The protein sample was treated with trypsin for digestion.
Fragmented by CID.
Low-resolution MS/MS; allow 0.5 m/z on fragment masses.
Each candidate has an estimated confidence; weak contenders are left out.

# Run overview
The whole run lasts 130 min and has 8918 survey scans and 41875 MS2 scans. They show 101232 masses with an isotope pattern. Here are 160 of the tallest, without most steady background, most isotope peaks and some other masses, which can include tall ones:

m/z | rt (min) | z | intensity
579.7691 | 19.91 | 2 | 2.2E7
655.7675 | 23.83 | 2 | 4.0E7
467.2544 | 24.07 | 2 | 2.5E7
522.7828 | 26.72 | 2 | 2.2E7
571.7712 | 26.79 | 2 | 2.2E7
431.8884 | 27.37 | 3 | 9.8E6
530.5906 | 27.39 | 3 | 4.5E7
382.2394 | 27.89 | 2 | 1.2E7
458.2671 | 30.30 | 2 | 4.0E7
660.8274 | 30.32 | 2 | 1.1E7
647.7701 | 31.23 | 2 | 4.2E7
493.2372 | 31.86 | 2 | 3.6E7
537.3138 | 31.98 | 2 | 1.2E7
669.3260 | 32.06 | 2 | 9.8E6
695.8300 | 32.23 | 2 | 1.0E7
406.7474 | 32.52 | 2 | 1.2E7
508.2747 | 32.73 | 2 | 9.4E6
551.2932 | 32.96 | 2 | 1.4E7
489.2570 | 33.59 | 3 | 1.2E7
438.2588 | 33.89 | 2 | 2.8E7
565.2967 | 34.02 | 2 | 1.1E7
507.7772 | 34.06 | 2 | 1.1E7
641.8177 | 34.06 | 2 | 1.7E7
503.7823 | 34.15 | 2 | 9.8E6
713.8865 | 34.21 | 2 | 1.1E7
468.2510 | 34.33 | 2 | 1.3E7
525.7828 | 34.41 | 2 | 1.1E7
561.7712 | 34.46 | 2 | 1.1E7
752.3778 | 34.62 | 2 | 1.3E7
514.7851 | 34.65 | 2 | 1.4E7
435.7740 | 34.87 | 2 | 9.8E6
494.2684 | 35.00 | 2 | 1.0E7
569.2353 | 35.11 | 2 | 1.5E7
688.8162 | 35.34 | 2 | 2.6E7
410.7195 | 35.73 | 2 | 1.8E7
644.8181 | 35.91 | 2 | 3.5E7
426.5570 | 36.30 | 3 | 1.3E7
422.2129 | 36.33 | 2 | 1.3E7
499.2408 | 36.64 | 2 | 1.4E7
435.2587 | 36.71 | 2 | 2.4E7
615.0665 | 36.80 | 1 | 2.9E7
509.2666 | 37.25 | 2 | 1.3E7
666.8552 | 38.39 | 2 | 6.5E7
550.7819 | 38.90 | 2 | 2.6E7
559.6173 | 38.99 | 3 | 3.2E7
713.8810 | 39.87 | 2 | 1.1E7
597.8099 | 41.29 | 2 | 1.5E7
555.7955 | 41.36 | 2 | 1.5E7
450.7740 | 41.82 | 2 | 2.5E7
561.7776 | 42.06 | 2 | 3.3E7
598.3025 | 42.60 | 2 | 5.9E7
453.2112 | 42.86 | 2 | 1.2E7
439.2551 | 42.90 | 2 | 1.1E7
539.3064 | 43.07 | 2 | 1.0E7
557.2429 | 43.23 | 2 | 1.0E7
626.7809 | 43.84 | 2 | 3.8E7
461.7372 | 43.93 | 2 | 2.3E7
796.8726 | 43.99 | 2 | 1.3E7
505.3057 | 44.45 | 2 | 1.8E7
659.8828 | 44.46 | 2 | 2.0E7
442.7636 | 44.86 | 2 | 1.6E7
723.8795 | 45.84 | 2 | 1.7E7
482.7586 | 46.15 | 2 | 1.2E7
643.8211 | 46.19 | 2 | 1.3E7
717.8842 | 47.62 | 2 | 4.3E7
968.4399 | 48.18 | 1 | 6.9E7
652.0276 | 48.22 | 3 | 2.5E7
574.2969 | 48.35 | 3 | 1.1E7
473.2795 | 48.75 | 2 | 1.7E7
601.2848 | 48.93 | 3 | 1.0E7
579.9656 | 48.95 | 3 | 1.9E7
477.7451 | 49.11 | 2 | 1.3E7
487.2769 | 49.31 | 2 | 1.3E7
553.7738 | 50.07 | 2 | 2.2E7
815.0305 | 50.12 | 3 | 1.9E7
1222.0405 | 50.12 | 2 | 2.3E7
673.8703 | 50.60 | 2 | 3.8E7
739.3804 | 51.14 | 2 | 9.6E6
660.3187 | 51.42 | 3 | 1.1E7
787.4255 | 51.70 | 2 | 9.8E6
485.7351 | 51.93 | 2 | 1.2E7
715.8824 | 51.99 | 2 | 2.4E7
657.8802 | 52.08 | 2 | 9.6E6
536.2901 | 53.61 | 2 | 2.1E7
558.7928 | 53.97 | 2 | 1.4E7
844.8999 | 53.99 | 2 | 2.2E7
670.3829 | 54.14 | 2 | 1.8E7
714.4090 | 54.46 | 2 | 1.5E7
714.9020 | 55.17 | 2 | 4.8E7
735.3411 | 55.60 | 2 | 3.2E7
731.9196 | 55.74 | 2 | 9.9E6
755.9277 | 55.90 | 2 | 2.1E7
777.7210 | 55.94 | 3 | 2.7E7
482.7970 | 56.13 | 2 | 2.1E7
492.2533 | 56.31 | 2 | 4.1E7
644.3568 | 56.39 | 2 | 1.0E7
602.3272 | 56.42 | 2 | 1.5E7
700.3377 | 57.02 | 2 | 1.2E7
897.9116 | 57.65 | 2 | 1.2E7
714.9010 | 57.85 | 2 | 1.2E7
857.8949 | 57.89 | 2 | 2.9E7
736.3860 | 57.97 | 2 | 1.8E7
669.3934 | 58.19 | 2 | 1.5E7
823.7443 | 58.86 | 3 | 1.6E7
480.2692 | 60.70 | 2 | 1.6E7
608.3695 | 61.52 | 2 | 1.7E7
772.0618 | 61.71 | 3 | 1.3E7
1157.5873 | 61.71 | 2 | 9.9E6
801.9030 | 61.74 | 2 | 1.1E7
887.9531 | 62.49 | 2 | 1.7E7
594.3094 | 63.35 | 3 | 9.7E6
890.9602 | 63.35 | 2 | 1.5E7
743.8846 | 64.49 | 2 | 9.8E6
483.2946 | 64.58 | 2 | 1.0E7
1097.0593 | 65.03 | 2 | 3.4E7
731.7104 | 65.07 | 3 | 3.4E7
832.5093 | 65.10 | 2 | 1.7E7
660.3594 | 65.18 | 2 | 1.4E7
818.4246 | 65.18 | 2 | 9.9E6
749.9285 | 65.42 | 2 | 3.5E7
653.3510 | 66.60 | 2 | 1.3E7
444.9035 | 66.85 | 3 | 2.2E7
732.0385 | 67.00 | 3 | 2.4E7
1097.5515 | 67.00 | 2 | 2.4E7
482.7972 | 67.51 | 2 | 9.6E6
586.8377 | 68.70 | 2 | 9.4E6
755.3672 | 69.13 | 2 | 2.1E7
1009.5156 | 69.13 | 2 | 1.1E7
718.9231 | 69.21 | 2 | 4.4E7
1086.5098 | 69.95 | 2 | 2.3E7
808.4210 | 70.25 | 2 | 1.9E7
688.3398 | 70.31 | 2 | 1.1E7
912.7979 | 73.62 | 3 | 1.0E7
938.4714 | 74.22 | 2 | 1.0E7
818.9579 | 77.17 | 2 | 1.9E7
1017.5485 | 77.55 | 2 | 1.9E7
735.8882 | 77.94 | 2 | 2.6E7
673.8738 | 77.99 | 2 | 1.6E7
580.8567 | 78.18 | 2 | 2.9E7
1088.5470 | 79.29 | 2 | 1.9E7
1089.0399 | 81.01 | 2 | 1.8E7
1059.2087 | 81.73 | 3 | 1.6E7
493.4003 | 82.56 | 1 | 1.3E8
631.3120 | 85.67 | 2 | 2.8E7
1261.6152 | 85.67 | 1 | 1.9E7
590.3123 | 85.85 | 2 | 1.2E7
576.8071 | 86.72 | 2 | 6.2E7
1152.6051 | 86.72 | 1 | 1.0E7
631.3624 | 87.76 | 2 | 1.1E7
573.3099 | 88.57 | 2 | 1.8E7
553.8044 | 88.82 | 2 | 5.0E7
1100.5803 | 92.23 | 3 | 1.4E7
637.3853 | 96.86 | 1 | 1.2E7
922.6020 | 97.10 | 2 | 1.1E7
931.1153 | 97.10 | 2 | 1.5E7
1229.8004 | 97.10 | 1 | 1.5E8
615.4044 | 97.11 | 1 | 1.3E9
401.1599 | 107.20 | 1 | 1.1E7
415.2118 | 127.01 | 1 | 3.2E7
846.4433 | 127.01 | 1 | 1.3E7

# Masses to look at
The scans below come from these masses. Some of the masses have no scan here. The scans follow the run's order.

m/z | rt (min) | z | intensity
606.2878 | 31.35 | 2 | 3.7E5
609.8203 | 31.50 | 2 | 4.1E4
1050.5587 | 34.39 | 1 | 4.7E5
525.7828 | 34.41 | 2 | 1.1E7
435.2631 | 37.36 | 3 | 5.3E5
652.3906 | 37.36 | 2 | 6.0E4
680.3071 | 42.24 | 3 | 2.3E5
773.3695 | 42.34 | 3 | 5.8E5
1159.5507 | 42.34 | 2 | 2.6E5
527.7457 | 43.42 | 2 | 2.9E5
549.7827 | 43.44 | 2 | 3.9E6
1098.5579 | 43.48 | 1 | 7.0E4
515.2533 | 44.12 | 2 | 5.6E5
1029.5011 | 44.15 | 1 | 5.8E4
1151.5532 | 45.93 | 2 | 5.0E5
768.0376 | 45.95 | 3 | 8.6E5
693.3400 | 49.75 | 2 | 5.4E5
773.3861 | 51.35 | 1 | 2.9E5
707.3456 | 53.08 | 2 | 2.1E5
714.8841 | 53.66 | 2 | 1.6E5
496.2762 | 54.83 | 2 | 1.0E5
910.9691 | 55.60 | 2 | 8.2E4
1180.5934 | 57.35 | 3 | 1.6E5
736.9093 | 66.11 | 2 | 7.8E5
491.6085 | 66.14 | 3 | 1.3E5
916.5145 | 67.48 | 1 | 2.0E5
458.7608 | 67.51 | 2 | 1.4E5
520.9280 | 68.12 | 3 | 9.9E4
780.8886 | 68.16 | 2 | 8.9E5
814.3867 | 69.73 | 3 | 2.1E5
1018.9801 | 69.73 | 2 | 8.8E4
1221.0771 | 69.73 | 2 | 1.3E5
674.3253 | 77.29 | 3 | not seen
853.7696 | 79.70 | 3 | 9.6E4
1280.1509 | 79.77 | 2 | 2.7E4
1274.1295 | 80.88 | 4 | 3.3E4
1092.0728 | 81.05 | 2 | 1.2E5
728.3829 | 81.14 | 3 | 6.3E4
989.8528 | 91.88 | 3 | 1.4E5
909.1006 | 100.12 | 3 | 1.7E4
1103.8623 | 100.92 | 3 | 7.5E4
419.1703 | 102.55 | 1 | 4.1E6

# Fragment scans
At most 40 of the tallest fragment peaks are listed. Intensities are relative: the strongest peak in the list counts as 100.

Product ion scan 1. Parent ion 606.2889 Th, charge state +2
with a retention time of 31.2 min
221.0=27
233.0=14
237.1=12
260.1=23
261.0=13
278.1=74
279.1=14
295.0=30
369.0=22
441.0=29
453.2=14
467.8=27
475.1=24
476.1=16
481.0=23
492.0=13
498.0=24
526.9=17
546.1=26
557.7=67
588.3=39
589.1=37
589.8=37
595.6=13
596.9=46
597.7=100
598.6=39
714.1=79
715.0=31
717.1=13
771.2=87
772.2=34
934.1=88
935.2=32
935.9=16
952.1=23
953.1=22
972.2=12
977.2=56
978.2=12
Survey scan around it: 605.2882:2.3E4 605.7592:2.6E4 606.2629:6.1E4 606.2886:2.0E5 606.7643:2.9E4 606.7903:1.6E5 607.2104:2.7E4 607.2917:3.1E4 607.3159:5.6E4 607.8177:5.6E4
Fragment assignments: 260.1: y2, 278.1: b2, 441.0: b3, 467.8: y9(2+), 481.0: b4-NH3, 498.0: b4, 546.1: y5, 596.9: precursor-H2O(2+), 714.1: y7, 715.0: y7 isotope, 771.2: y8, 772.2: y8 isotope, 934.1: y9, 935.2: y9 isotope, 952.1: b9
Interpretation: YNYGPAGNDIK (prob. 99%)

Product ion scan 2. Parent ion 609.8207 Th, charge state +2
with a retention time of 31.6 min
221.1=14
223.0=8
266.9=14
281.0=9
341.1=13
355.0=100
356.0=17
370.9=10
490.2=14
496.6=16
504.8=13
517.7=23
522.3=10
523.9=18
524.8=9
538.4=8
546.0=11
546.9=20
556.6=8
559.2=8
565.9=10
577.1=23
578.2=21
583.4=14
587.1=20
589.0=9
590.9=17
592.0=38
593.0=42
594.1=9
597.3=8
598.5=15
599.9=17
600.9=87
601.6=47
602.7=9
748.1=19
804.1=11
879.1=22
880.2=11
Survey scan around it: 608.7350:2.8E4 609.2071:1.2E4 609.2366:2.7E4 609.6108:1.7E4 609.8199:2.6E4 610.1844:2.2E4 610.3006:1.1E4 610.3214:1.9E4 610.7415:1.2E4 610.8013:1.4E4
Fragment assignments: 490.2: y4, 517.7: y9(2+), 600.9: precursor-H2O(2+)
Interpretation: AITENTVTDVR (prob. 50%) or none of these (prob. 50%)

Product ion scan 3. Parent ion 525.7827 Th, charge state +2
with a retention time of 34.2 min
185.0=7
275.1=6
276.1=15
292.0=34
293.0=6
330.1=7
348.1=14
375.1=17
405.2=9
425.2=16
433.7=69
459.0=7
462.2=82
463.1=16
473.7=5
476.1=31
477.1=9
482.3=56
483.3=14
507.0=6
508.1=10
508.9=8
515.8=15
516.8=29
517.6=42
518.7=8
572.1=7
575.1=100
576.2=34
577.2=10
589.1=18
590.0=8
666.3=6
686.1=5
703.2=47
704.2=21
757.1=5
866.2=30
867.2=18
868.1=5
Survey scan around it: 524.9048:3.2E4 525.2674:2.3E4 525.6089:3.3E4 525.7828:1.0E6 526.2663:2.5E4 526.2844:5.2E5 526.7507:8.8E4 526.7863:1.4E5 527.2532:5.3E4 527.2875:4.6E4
Fragment assignments: 185.0: b2, 276.1: y2, 330.1: b3-H2O, 348.1: b3, 375.1: y3, 433.7: y7(2+), 459.0: b4-NH3, 462.2: y4, 463.1: y4 isotope, 476.1: b4, 477.1: b4 isotope, 482.3: y8(2+), 516.8: precursor-H2O(2+), 517.6: precursor-NH3(2+), 572.1: b5-NH3, 575.1: y5, 576.2: y5 isotope, 589.1: b5, 590.0: b5 isotope, 686.1: y6-NH3, 703.2: y6, 704.2: y6 isotope, 757.1: b7-H2O, 866.2: y7, 867.2: y7 isotope
Interpretation: SPYQLSVTR (prob. 99%)

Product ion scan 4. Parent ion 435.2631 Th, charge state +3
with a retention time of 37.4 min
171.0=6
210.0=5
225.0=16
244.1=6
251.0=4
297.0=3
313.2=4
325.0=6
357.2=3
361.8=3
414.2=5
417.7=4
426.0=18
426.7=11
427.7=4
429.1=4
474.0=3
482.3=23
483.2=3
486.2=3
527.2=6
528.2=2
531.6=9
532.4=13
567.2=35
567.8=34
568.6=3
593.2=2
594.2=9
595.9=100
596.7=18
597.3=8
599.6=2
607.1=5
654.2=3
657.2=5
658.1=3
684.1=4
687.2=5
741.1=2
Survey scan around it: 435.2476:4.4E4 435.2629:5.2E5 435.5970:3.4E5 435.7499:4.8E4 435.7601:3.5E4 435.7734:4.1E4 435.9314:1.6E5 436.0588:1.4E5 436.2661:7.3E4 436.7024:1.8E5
Fragment assignments: 171.0: b2, 244.1: y2, 357.2: y3, 361.8: y6(2+), 426.0: y7(2+), 482.3: y8(2+), 567.2: y10(2+), 595.9: y11(2+)
Interpretation: LGAVLQHEVIPK (prob. 99%)

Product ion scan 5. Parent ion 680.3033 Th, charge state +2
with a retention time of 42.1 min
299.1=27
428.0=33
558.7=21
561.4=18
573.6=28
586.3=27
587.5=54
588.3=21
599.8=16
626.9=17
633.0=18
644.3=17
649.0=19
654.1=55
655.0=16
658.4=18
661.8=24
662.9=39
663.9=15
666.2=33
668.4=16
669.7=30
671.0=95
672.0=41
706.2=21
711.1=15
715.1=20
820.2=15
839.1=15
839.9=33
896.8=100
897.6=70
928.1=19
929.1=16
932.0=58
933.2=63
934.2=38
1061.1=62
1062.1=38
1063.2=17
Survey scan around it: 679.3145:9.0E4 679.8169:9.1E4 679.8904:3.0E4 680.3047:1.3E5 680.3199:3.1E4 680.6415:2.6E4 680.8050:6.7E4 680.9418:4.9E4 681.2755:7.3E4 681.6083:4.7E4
Fragment assignments: no ion series assigned
Interpretation: no reliable match

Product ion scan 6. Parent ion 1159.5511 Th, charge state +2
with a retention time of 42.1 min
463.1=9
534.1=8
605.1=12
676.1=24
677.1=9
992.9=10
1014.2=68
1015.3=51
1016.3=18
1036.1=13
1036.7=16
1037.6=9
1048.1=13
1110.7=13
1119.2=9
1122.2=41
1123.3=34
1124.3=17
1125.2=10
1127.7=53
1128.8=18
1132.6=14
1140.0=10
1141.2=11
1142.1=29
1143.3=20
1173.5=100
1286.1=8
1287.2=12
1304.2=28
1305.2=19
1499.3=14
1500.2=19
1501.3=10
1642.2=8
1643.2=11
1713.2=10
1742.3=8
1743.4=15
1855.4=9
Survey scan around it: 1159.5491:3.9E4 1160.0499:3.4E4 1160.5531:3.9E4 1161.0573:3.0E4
Fragment assignments: 463.1: y5, 534.1: y6, 605.1: y7, 676.1: y8, 677.1: y8 isotope, 992.9: y21(2+), 1014.2: y11, 1015.3: y11 isotope, 1036.7: y22(2+), 1048.1: b11, 1142.1: y12, 1143.3: y12 isotope, 1287.2: b13-NH3, 1304.2: b13, 1305.2: b13 isotope, 1499.3: y16, 1642.2: b16, 1855.4: b19
Interpretation: M[Oxidation]VSIEGGEGGDQQPQIAAAATSGK (prob. 90%)

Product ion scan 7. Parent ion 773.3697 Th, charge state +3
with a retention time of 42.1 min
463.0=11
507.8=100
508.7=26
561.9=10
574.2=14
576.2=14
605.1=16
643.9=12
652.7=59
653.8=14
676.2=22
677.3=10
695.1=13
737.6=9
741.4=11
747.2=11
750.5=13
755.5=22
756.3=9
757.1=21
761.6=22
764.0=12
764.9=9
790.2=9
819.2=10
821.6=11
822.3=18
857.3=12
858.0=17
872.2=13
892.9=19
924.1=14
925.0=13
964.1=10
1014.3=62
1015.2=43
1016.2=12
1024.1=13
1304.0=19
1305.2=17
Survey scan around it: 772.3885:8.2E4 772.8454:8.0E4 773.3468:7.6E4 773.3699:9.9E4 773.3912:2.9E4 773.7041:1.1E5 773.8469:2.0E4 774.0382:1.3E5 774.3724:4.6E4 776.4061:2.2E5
Same neutral mass as scan 6, at another charge and at about the same time. Shared peaks include scan 6's y5, y7 and y8.
Fragment assignments: 463.0: y5, 507.8: y11(2+), 576.2: b5, 605.1: y7, 643.9: b13-H2O(2+), 652.7: b13(2+), 676.2: y8, 677.3: y8 isotope, 741.4: y16-H2O(2+), 750.5: y16(2+), 819.2: b8, 822.3: b16(2+), 857.3: b17(2+), 872.2: y19(2+), 892.9: b18(2+), 964.1: b20(2+), 1014.3: y11 or b21(2+)
Interpretation: M[Oxidation]VSIEGGEGGDQQPQIAAAATSGK (prob. 90%)

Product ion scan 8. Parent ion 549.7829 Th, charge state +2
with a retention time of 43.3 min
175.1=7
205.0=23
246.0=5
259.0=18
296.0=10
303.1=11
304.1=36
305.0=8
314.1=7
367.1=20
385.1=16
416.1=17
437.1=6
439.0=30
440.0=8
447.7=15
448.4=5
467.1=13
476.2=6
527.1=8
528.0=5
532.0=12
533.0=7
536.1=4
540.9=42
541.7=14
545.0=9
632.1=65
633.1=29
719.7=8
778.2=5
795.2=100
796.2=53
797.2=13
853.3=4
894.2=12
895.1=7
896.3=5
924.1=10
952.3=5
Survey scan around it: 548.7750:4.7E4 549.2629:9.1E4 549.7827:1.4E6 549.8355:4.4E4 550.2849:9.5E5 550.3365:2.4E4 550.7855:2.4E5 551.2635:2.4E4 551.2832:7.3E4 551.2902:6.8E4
Fragment assignments: 175.1: y1, 205.0: b2, 303.1: y2, 304.1: b3, 416.1: y3, 447.7: y7(2+), 467.1: b4, 476.2: y8(2+), 527.1: y4-H2O, 536.1: b5-H2O, 540.9: precursor-H2O(2+), 545.0: y4, 632.1: y5, 633.1: y5 isotope, 795.2: y6, 894.2: y7, 895.1: y7 isotope, 924.1: b8
Interpretation: FGVYSELQR (prob. 99%)

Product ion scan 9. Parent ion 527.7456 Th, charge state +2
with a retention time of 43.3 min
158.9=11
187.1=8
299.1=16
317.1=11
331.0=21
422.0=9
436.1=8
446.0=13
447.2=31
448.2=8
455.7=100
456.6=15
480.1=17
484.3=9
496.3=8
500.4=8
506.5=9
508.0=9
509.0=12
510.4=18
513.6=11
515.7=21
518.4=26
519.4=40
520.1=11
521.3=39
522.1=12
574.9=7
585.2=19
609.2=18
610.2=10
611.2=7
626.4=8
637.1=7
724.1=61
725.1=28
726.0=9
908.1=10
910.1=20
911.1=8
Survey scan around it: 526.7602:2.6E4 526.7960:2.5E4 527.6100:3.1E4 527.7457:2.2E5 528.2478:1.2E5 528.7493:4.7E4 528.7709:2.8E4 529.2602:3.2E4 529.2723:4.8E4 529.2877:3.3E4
Fragment assignments: 158.9: imm. W, 299.1: y3-H2O, 317.1: y3, 331.0: b3, 446.0: b4, 455.7: y7(2+), 480.1: y4, 484.3: y8(2+), 519.4: precursor-NH3(2+), 574.9: b5, 609.2: y5, 724.1: y6, 725.1: y6 isotope, 908.1: b8, 910.1: y7, 911.1: y7 isotope
Interpretation: SGWDEYGIK (prob. 99%)

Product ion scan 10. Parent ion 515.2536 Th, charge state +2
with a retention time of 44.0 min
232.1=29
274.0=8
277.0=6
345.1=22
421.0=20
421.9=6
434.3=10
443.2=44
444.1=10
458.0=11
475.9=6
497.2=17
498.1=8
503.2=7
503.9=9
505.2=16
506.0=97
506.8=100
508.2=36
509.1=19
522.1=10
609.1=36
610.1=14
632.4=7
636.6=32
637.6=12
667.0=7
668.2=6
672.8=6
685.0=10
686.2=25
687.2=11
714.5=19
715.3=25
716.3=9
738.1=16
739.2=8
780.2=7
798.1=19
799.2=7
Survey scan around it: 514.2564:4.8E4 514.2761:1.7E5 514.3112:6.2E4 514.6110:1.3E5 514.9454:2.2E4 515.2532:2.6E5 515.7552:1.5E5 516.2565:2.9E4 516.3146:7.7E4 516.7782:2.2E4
Fragment assignments: 232.1: y2, 274.0: b3-H2O, 345.1: y3, 421.0: b4, 421.9: b4 isotope, 443.2: y7(2+), 503.9: b5-H2O, 506.0: precursor-H2O(2+), 508.2: y4, 522.1: b5, 609.1: y5, 610.1: y5 isotope, 667.0: b6-H2O, 685.0: b6, 738.1: y6, 739.2: y6 isotope, 780.2: b7-H2O, 798.1: b7, 799.2: b7 isotope
Interpretation: GSFETYLGR (prob. 99%)

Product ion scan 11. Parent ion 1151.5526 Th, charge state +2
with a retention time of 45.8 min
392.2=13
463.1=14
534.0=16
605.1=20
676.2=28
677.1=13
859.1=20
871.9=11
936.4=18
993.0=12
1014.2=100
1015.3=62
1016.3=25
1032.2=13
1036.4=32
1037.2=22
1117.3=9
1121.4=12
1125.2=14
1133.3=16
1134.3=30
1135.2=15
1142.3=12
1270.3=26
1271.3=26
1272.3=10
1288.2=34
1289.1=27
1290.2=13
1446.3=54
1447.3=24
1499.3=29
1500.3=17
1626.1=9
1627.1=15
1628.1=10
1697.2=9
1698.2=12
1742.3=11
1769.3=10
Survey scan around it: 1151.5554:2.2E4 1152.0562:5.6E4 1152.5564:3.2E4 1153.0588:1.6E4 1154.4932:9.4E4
Compared with scan 7, the neutral mass is about 16.00 Da lighter. The peaks in common include that scan's y5, y7, y8 and y19(2+).
Fragment assignments: 392.2: y4, 463.1: y5, 534.0: y6, 605.1: y7, 676.2: y8, 677.1: y8 isotope, 871.9: y19(2+), 936.4: y20(2+), 993.0: y21(2+), 1014.2: y11, 1015.3: y11 isotope, 1032.2: b11, 1036.4: y22(2+), 1270.3: b13-H2O or y13, 1288.2: b13, 1289.1: b13 isotope, 1499.3: y16, 1500.3: y16 isotope
Interpretation: MVSIEGGEGGDQQPQIAAAATSGK (prob. 99%)

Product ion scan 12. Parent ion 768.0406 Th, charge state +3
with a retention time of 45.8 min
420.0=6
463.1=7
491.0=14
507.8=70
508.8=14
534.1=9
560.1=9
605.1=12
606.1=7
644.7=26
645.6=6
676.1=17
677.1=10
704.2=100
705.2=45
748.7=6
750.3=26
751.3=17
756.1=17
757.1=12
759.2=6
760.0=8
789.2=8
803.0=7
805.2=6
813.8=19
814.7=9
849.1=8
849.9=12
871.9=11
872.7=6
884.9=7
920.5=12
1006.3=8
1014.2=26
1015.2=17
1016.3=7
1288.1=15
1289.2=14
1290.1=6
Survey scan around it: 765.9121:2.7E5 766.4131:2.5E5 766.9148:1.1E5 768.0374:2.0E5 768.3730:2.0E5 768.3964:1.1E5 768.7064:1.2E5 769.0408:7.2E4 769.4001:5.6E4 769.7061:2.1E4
Same neutral mass as scan 11, at another charge and at about the same time. Recurring here: that scan's y5, y6, y7, y8 and y19(2+).
Fragment assignments: 463.1: y5, 507.8: y11(2+), 534.1: y6, 560.1: b5, 605.1: y7, 644.7: b13(2+), 676.1: y8, 750.3: y16(2+), 789.2: y9, 803.0: b8, 813.8: b16(2+), 849.1: b17(2+), 871.9: y19(2+), 884.9: b18(2+), 920.5: b19(2+), 1006.3: b21(2+), 1014.2: b11-H2O or y11
Interpretation: MVSIEGGEGGDQQPQIAAAATSGK (prob. 90%)

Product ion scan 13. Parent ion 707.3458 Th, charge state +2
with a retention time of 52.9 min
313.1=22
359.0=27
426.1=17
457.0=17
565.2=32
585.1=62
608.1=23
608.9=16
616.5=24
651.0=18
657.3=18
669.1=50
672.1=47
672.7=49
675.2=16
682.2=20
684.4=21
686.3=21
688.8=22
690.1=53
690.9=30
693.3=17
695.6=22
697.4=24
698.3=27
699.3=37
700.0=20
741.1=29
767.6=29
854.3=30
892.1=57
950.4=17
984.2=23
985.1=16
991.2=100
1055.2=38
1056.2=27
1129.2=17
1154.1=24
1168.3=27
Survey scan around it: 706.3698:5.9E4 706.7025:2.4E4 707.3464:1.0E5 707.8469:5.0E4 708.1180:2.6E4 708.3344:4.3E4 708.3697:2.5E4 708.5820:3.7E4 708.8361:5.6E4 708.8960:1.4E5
Fragment assignments: 359.0: b3, 457.0: y3, 585.1: y5, 698.3: precursor-H2O(2+), 741.1: y7, 984.2: y9, 985.1: y9 isotope, 1055.2: y10, 1056.2: y10 isotope, 1168.3: y11
Interpretation: NMLANEGVGAFYK (prob. 99%)

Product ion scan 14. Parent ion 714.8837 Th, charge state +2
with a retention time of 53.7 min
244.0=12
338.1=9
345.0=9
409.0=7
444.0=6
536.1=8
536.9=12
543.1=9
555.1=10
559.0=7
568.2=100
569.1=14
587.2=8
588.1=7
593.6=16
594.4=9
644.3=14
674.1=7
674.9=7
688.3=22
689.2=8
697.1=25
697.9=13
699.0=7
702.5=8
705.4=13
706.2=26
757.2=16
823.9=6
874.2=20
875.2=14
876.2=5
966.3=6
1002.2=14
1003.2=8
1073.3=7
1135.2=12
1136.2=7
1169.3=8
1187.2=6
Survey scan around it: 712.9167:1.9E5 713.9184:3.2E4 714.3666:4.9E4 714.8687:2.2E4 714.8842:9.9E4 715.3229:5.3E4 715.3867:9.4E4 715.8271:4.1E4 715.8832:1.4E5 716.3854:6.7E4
Fragment assignments: 338.1: b3-H2O, 345.0: y3, 409.0: b4-H2O, 555.1: b5, 587.2: y5, 593.6: y10(2+), 688.3: y6, 689.2: y6 isotope, 874.2: y7, 875.2: y7 isotope, 1002.2: y8, 1003.2: y8 isotope, 1073.3: y9, 1169.3: y10-NH3
Interpretation: EILAQWTNQGIR (prob. 99%)

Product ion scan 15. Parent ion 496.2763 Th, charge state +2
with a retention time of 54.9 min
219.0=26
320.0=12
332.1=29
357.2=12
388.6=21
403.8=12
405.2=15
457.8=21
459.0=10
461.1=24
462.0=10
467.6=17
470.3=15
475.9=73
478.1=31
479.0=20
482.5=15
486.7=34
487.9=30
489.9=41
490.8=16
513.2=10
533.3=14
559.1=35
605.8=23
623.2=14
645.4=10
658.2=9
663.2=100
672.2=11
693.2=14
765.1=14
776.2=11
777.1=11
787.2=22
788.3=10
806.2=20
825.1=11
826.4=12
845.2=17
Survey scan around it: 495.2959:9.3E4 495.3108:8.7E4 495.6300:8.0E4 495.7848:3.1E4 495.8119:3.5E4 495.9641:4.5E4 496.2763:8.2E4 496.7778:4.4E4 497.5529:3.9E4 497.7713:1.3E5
Fragment assignments: 320.0: b3, 559.1: y5, 672.2: y6, 787.2: y7, 788.3: y7 isotope, 845.2: b8
Interpretation: FGDIAELVK (prob. 80%) or none of these (prob. 20%)

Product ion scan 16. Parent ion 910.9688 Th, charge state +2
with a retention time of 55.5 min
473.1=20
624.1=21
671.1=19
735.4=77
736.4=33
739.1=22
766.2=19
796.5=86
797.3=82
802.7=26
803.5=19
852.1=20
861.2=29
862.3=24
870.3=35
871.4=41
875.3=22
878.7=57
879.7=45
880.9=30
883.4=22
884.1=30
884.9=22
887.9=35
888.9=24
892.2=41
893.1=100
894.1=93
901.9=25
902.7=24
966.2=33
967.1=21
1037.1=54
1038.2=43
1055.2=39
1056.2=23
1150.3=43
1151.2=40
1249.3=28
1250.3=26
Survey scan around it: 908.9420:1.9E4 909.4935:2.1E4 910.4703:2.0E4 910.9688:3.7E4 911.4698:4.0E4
Fragment assignments: 473.1: b4, 624.1: y5, 671.1: b6, 739.1: y6, 766.2: b7-H2O, 796.5: y14(2+), 852.1: y7, 901.9: precursor-H2O(2+), 966.2: y8, 967.1: y8 isotope, 1037.1: y9, 1038.2: y9 isotope, 1150.3: y10, 1151.2: y10 isotope, 1249.3: y11
Interpretation: LDEDVVIANLDADKYK (prob. 99%)

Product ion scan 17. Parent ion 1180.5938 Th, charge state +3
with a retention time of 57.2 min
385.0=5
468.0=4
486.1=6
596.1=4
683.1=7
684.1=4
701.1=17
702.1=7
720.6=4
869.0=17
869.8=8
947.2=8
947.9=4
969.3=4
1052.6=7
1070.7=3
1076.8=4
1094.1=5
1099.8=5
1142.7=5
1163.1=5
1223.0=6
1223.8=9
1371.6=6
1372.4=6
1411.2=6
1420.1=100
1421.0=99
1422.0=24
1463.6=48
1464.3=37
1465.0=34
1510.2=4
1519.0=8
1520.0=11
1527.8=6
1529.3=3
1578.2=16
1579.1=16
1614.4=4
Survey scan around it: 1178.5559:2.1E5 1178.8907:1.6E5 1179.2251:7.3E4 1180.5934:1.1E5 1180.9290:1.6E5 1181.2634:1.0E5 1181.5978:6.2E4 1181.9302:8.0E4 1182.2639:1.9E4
Fragment assignments: 385.0: b4, 486.1: b5, 701.1: y19(3+) or b7, 720.6: y13(2+), 869.0: y16(2+), 947.2: y26(3+), 969.3: y18(2+), 1052.6: y29(3+), 1223.0: y22(2+), 1371.6: y25(2+), 1411.2: y26-H2O(2+), 1420.1: y26(2+), 1463.6: y27(2+), 1519.0: b29(2+) or y28-H2O(2+), 1527.8: y28(2+), 1578.2: y29(2+)
Interpretation: [Acetyl]-AEAATQSPPSLSEEYSLPAEVKPAESKPVEVEK (prob. 90%)

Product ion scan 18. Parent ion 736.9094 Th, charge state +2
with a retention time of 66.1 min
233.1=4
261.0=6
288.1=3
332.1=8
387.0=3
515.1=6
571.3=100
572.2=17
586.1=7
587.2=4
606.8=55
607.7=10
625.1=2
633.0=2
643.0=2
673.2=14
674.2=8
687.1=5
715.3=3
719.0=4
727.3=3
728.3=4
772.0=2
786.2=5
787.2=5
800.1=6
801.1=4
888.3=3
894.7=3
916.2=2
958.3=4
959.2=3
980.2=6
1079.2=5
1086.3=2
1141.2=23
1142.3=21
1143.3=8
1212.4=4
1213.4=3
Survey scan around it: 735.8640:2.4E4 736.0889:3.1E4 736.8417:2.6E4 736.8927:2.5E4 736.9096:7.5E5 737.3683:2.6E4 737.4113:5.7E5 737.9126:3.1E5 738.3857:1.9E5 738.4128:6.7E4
Fragment assignments: 233.1: a2, 261.0: b2, 288.1: y2, 332.1: b3, 387.0: y3, 515.1: y4, 571.3: y10(2+), 586.1: y5, 606.8: y11(2+), 673.2: y6, 674.2: y6 isotope, 687.1: b6, 786.2: y7, 800.1: b7, 958.3: b9, 959.2: b9 isotope, 1086.3: b10, 1141.2: y10, 1142.3: y10 isotope, 1212.4: y11, 1213.4: y11 isotope
Interpretation: LFAPEEISAQVLR (prob. 99%)

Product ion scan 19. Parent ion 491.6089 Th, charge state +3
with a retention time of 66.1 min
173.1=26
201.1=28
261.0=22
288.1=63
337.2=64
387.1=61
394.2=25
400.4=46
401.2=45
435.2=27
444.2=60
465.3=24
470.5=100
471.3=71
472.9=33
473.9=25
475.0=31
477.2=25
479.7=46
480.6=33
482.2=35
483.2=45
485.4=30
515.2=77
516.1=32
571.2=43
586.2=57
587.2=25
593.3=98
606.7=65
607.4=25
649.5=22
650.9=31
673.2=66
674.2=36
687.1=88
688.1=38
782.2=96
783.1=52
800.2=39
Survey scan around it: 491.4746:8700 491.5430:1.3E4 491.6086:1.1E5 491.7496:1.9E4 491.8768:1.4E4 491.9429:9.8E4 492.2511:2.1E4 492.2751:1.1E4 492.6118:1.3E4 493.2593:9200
Same neutral mass as scan 18, in a different charge state and at about the same time. Recurring here: scan 18's b7, y2, y3, y4, y5, y6, y10(2+) and y11(2+).
Fragment assignments: 261.0: b2, 288.1: y2, 337.2: y6(2+), 387.1: y3, 394.2: y7(2+), 400.4: b7(2+), 435.2: b8-H2O(2+), 444.2: b8(2+), 479.7: b9(2+), 485.4: precursor-H2O(3+), 515.2: y4, 516.1: y4 isotope, 571.2: y10(2+), 586.2: y5, 587.2: y5 isotope, 593.3: b11(2+), 606.7: y11(2+), 649.5: b12(2+), 673.2: y6, 674.2: y6 isotope, 687.1: b6, 688.1: b6 isotope, 800.2: b7
Interpretation: LFAPEEISAQVLR (prob. 99%)

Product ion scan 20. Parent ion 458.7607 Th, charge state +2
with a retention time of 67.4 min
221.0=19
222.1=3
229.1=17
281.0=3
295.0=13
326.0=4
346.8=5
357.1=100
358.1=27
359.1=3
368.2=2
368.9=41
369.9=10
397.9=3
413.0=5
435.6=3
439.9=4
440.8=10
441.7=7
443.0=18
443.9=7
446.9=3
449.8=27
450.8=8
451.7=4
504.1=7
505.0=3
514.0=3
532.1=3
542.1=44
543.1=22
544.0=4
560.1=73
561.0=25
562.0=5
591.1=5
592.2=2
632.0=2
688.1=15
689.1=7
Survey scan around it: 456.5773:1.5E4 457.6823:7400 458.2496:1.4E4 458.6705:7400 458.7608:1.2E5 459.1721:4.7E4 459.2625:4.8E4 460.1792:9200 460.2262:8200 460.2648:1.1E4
Fragment assignments: 229.1: y2, 326.0: b3, 357.1: y3, 358.1: y3 isotope, 413.0: b4, 449.8: precursor-H2O(2+), 504.1: y4, 532.1: a5, 542.1: b5-H2O, 560.1: b5, 561.0: b5 isotope, 591.1: y5, 592.2: y5 isotope, 688.1: b6, 689.1: b6 isotope
Interpretation: [Gln->pyro-Glu]-QLTSFKPL (prob. 90%)

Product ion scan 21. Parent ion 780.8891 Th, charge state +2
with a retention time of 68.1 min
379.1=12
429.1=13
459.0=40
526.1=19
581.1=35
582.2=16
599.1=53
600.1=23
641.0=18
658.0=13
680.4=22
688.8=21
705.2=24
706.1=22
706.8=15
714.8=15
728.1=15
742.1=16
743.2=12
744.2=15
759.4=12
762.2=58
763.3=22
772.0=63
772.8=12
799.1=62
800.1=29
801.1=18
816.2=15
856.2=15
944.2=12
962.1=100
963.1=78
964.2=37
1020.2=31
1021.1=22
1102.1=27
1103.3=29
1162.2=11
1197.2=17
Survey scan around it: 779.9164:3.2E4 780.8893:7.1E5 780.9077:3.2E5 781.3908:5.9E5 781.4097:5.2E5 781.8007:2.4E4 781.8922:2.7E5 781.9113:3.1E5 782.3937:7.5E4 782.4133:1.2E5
Fragment assignments: 379.1: y3, 526.1: y4, 581.1: b6-H2O, 582.2: b6-H2O isotope, 599.1: b6, 600.1: b6 isotope, 641.0: y5, 688.8: y12(2+), 742.1: y6, 744.2: b7-H2O, 762.2: b7, 763.3: b7 isotope, 772.0: precursor-H2O(2+), 799.1: y7, 800.1: y7 isotope, 944.2: y8-H2O, 962.1: y8, 963.1: y8 isotope, 1162.2: y10
Interpretation: ALVDTVYGTDFGFR (prob. 99%)

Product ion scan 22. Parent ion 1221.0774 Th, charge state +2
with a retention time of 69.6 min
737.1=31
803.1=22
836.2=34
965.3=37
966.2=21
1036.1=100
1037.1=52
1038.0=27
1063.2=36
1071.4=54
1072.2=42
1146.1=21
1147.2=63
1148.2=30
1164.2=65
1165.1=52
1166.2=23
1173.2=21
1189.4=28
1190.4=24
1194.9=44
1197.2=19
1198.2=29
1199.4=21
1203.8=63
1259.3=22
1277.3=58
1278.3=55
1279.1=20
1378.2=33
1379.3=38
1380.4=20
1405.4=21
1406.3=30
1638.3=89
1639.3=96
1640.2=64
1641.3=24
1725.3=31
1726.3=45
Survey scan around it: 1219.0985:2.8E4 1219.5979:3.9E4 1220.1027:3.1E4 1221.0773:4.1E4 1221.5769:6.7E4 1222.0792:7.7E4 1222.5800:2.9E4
Fragment assignments: 737.1: y6, 803.1: b7, 836.2: y7, 965.3: y8, 966.2: y8 isotope, 1036.1: y9, 1037.1: y9 isotope, 1063.2: b9, 1071.4: y19(2+), 1146.1: b10-H2O or y10-H2O, 1164.2: y10, 1165.1: y10 isotope, 1259.3: b11-H2O or y11-H2O, 1277.3: y11 or b11, 1378.2: y12, 1405.4: b12, 1638.3: y14, 1639.3: y14 isotope, 1725.3: y15
Interpretation: WLATDESPYTLQAEVNHC[Carbamidomethyl]PPI (prob. 99%)

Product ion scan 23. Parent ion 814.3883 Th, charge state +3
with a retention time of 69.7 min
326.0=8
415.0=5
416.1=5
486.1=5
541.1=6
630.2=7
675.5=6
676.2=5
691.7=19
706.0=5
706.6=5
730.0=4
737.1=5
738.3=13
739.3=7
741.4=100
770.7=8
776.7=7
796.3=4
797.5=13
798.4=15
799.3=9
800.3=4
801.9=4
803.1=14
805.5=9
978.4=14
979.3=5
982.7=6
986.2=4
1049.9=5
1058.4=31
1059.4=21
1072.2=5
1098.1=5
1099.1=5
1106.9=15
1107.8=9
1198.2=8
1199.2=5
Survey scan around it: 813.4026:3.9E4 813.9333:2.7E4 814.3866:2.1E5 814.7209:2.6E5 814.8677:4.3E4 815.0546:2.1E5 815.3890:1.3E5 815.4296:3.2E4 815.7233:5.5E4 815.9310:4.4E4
Fragment assignments: 326.0: y3, 486.1: y4, 730.0: b13-H2O(2+), 737.1: y6, 803.1: b14(2+) or b7, 978.4: b17(2+), 1058.4: b18(2+), 1098.1: b19-H2O(2+), 1106.9: b19(2+)
Interpretation: WLATDESPYTLQAEVNHC[Carbamidomethyl]PPI (prob. 35%) or none of these (prob. 65%)

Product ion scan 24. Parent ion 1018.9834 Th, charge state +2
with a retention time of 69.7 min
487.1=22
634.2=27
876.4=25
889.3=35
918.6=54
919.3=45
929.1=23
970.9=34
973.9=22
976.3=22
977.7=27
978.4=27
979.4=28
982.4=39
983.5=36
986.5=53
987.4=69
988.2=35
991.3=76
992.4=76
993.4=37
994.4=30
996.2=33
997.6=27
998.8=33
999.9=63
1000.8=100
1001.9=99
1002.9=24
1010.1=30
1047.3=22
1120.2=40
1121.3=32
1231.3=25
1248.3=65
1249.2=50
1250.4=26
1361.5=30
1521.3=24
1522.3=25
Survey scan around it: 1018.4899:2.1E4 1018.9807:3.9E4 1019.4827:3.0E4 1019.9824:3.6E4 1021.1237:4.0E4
Fragment assignments: 487.1: y4, 634.2: y5, 876.4: y7, 918.6: y15(2+), 991.3: y8, 1010.1: precursor-H2O(2+), 1120.2: y9, 1121.3: y9 isotope, 1231.3: y10-NH3, 1248.3: y10, 1249.2: y10 isotope, 1361.5: y11, 1521.3: y12, 1522.3: a13
Interpretation: SIGEEC[Carbamidomethyl]IQEDELM[Oxidation]NLLK (prob. 99%)

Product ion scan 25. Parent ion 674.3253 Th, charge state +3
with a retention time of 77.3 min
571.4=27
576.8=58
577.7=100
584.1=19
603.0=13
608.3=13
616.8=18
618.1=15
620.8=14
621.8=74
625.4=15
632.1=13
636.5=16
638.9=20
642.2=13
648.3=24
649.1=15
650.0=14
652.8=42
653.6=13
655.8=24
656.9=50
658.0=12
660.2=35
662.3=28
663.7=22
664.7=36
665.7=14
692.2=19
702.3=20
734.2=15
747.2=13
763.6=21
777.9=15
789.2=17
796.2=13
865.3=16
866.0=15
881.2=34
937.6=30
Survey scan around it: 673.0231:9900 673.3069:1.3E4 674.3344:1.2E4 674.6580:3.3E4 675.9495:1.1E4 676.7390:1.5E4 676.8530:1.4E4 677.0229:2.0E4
Fragment assignments: 616.8: y10(2+), 702.3: b12(2+), 789.2: b7, 881.2: b15(2+)
Interpretation: SIGEEC[Carbamidomethyl]IQEDELMNLLK (prob. 60%) or none of these (prob. 40%)

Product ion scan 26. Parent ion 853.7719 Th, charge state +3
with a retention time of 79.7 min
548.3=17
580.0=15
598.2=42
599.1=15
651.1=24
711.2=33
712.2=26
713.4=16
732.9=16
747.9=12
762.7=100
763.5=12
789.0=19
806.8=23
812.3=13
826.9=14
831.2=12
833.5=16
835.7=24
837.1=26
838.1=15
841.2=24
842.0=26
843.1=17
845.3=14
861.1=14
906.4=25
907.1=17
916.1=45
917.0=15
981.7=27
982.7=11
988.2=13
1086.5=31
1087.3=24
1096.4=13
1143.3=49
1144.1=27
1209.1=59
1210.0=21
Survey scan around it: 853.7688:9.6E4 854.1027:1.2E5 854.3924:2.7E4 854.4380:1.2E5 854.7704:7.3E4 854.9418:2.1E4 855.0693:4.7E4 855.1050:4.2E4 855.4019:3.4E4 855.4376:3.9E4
Fragment assignments: 548.3: y10(2+), 598.2: y5, 599.1: y5 isotope, 711.2: y6, 732.9: b13(2+), 806.8: y14(2+), 906.4: y16(2+), 916.1: b17-H2O(2+), 981.7: b18(2+) or y9-NH3, 1086.5: b20(2+), 1143.3: b21(2+)
Interpretation: WSAC[Carbamidomethyl]SGVLSWQDSPSTVLPIIQK (prob. 90%)

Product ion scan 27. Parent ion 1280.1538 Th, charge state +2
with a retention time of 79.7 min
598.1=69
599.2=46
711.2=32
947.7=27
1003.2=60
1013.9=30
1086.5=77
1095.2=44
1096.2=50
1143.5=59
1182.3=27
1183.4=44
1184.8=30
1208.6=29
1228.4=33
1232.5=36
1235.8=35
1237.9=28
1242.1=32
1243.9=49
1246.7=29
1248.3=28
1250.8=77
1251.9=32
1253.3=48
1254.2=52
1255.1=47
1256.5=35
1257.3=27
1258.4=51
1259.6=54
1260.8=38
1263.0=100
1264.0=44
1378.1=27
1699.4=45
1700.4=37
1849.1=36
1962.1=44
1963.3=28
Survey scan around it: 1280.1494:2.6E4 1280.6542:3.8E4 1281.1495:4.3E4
Fragment assignments: 1849.1: b17, 1962.1: b18, 1963.3: b18 isotope
Interpretation: WSAC[Carbamidomethyl]SGVLSWQDSPSTVLPIIQK (prob. 90%)

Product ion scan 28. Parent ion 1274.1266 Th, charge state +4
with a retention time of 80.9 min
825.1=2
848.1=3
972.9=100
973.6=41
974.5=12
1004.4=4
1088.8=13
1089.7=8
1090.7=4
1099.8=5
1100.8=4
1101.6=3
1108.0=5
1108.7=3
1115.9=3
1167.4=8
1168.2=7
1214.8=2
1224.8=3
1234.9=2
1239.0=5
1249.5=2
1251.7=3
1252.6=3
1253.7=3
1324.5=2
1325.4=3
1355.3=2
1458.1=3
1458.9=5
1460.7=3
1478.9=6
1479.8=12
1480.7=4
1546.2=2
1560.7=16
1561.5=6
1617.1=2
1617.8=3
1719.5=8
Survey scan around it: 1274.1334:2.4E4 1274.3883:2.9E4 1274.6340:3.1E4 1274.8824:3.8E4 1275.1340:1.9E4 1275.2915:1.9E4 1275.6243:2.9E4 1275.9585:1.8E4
Fragment assignments: no ion series assigned
Interpretation: no confident match

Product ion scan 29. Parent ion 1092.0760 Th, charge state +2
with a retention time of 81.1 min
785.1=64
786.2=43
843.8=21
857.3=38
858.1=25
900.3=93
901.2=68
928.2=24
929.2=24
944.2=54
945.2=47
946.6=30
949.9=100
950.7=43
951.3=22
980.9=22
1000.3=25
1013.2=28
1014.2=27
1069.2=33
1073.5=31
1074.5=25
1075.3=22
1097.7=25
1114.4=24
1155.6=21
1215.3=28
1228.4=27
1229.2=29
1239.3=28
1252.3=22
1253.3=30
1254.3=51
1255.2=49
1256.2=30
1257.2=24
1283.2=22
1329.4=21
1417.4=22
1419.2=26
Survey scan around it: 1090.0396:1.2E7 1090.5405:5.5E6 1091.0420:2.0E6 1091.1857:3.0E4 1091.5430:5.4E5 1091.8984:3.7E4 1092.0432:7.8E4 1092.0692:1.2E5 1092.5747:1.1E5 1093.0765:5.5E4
Fragment assignments: 785.1: y8, 900.3: y9, 901.2: y9 isotope, 949.9: y17(2+), 1013.2: y10, 1069.2: b10, 1114.4: y11, 1215.3: y12
Interpretation: GAGVPYFYLTTLDPTAANALK (prob. 90%)

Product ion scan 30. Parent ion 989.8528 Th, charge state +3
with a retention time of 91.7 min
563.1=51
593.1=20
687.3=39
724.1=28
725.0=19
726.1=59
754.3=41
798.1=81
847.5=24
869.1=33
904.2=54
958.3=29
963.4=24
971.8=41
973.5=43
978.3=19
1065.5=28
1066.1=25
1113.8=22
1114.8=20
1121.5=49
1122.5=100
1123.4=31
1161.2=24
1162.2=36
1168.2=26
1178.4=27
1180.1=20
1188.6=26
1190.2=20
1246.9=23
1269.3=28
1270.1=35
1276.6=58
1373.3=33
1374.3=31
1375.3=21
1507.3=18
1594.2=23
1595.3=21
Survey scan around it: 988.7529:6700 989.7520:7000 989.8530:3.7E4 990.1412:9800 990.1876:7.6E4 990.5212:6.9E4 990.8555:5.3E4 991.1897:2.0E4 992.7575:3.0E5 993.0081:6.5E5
Fragment assignments: 563.1: y5, 593.1: b6, 687.3: b14(2+), 724.1: b7, 726.1: y6, 754.3: y13(2+), 798.1: y14(2+), 847.5: y15(2+), 904.2: y16(2+), 963.4: a10, 1121.5: b22(2+), 1122.5: y21(2+), 1246.9: b24(2+), 1270.1: y23(2+)
Interpretation: ALSSAYMPIGAVLVSPEITEVIYSQSNK (prob. 90%)

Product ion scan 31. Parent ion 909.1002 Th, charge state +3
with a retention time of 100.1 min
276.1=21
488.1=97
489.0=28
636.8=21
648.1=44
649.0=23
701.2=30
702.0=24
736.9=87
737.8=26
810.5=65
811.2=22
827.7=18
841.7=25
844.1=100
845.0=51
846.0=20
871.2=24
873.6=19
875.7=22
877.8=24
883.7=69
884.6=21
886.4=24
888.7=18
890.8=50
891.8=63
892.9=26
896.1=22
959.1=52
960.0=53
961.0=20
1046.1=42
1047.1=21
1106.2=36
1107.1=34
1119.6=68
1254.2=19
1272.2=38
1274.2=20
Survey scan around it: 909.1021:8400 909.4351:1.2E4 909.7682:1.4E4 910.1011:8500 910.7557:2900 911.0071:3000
Fragment assignments: 276.1: y2, 488.1: y4, 489.0: y4 isotope, 636.8: b11(2+), 648.1: y5, 649.0: y5 isotope, 701.2: b12(2+), 736.9: b13(2+), 810.5: b14(2+), 844.1: y7, 845.0: y7 isotope, 883.7: b15(2+), 959.1: y8, 1046.1: b9, 1047.1: b9 isotope, 1106.2: y9, 1119.6: b19(2+), 1272.2: b11
Interpretation: TTEFNPENILIEAFFDPVC[Carbamidomethyl]PDTR (prob. 90%)

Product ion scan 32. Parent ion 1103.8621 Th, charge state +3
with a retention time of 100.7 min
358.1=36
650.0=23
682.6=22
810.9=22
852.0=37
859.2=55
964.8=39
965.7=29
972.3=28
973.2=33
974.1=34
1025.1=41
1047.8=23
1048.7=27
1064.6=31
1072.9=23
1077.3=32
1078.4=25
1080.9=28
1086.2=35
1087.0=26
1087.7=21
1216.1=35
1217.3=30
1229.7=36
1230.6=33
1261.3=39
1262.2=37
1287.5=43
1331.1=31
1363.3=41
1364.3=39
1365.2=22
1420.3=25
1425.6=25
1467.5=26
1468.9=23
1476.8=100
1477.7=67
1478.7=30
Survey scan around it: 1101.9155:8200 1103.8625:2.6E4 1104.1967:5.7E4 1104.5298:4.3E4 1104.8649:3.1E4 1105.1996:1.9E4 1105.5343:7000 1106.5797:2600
Fragment assignments: 358.1: y3, 650.0: b5, 682.6: y12(2+), 810.9: y15(2+), 852.0: b7, 859.2: y8, 964.8: b18-H2O(2+), 972.3: y9, 974.1: b18(2+), 1025.1: y19(2+), 1047.8: b19(2+), 1072.9: y20-NH3(2+) or y20-H2O(2+), 1077.3: b9, 1078.4: b9 isotope, 1229.7: y23(2+), 1261.3: b11, 1262.2: b11 isotope, 1287.5: y24(2+), 1331.1: y25(2+), 1363.3: y12, 1364.3: y12 isotope, 1420.3: b26(2+), 1467.5: b27-H2O(2+), 1476.8: b27(2+) or y13
Interpretation: NQEDYSDPQALSDLLGSLFN[Deamidated]ELSTEAINPK (prob. 80%) or none of these (prob. 20%)

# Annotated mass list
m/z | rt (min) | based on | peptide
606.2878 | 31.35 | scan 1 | YNYGPAGNDIK
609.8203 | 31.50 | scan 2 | AITENTVTDVR (only a guess)
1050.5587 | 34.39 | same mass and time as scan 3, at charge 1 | SPYQLSVTR
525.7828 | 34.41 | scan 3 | SPYQLSVTR
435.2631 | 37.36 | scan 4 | LGAVLQHEVIPK
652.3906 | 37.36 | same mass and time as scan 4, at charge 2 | LGAVLQHEVIPK
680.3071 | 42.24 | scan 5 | unassigned
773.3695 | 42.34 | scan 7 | M[Oxidation]VSIEGGEGGDQQPQIAAAATSGK
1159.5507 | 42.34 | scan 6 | M[Oxidation]VSIEGGEGGDQQPQIAAAATSGK
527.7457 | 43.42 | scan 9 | SGWDEYGIK
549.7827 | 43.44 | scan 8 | FGVYSELQR
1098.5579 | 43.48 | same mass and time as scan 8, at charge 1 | FGVYSELQR
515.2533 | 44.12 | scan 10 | GSFETYLGR
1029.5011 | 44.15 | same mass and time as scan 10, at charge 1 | GSFETYLGR
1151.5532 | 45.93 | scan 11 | MVSIEGGEGGDQQPQIAAAATSGK
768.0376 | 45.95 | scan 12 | MVSIEGGEGGDQQPQIAAAATSGK
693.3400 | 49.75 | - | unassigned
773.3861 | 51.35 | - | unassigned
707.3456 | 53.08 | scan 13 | NMLANEGVGAFYK
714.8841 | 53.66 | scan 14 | EILAQWTNQGIR
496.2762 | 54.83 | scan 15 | FGDIAELVK (uncertain)
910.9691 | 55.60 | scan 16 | LDEDVVIANLDADKYK
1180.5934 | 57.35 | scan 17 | [Acetyl]-AEAATQSPPSLSEEYSLPAEVKPAESKPVEVEK
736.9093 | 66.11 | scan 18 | LFAPEEISAQVLR
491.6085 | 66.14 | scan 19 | LFAPEEISAQVLR
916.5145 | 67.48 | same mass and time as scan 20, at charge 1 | [Gln->pyro-Glu]-QLTSFKPL
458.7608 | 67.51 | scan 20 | [Gln->pyro-Glu]-QLTSFKPL
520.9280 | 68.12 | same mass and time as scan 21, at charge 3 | ALVDTVYGTDFGFR
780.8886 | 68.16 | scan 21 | ALVDTVYGTDFGFR
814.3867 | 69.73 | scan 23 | WLATDESPYTLQAEVNHC[Carbamidomethyl]PPI (only a guess)
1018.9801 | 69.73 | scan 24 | SIGEEC[Carbamidomethyl]IQEDELM[Oxidation]NLLK
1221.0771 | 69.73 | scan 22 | WLATDESPYTLQAEVNHC[Carbamidomethyl]PPI
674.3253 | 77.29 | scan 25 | SIGEEC[Carbamidomethyl]IQEDELMNLLK (uncertain)
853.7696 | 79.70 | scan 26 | WSAC[Carbamidomethyl]SGVLSWQDSPSTVLPIIQK
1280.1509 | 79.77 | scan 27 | WSAC[Carbamidomethyl]SGVLSWQDSPSTVLPIIQK
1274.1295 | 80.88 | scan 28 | unassigned
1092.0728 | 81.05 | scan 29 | GAGVPYFYLTTLDPTAANALK
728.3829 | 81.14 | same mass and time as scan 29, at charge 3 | GAGVPYFYLTTLDPTAANALK
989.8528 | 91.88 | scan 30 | ALSSAYMPIGAVLVSPEITEVIYSQSNK
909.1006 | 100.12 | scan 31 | TTEFNPENILIEAFFDPVC[Carbamidomethyl]PDTR
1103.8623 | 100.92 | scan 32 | NQEDYSDPQALSDLLGSLFN[Deamidated]ELSTEAINPK (uncertain)
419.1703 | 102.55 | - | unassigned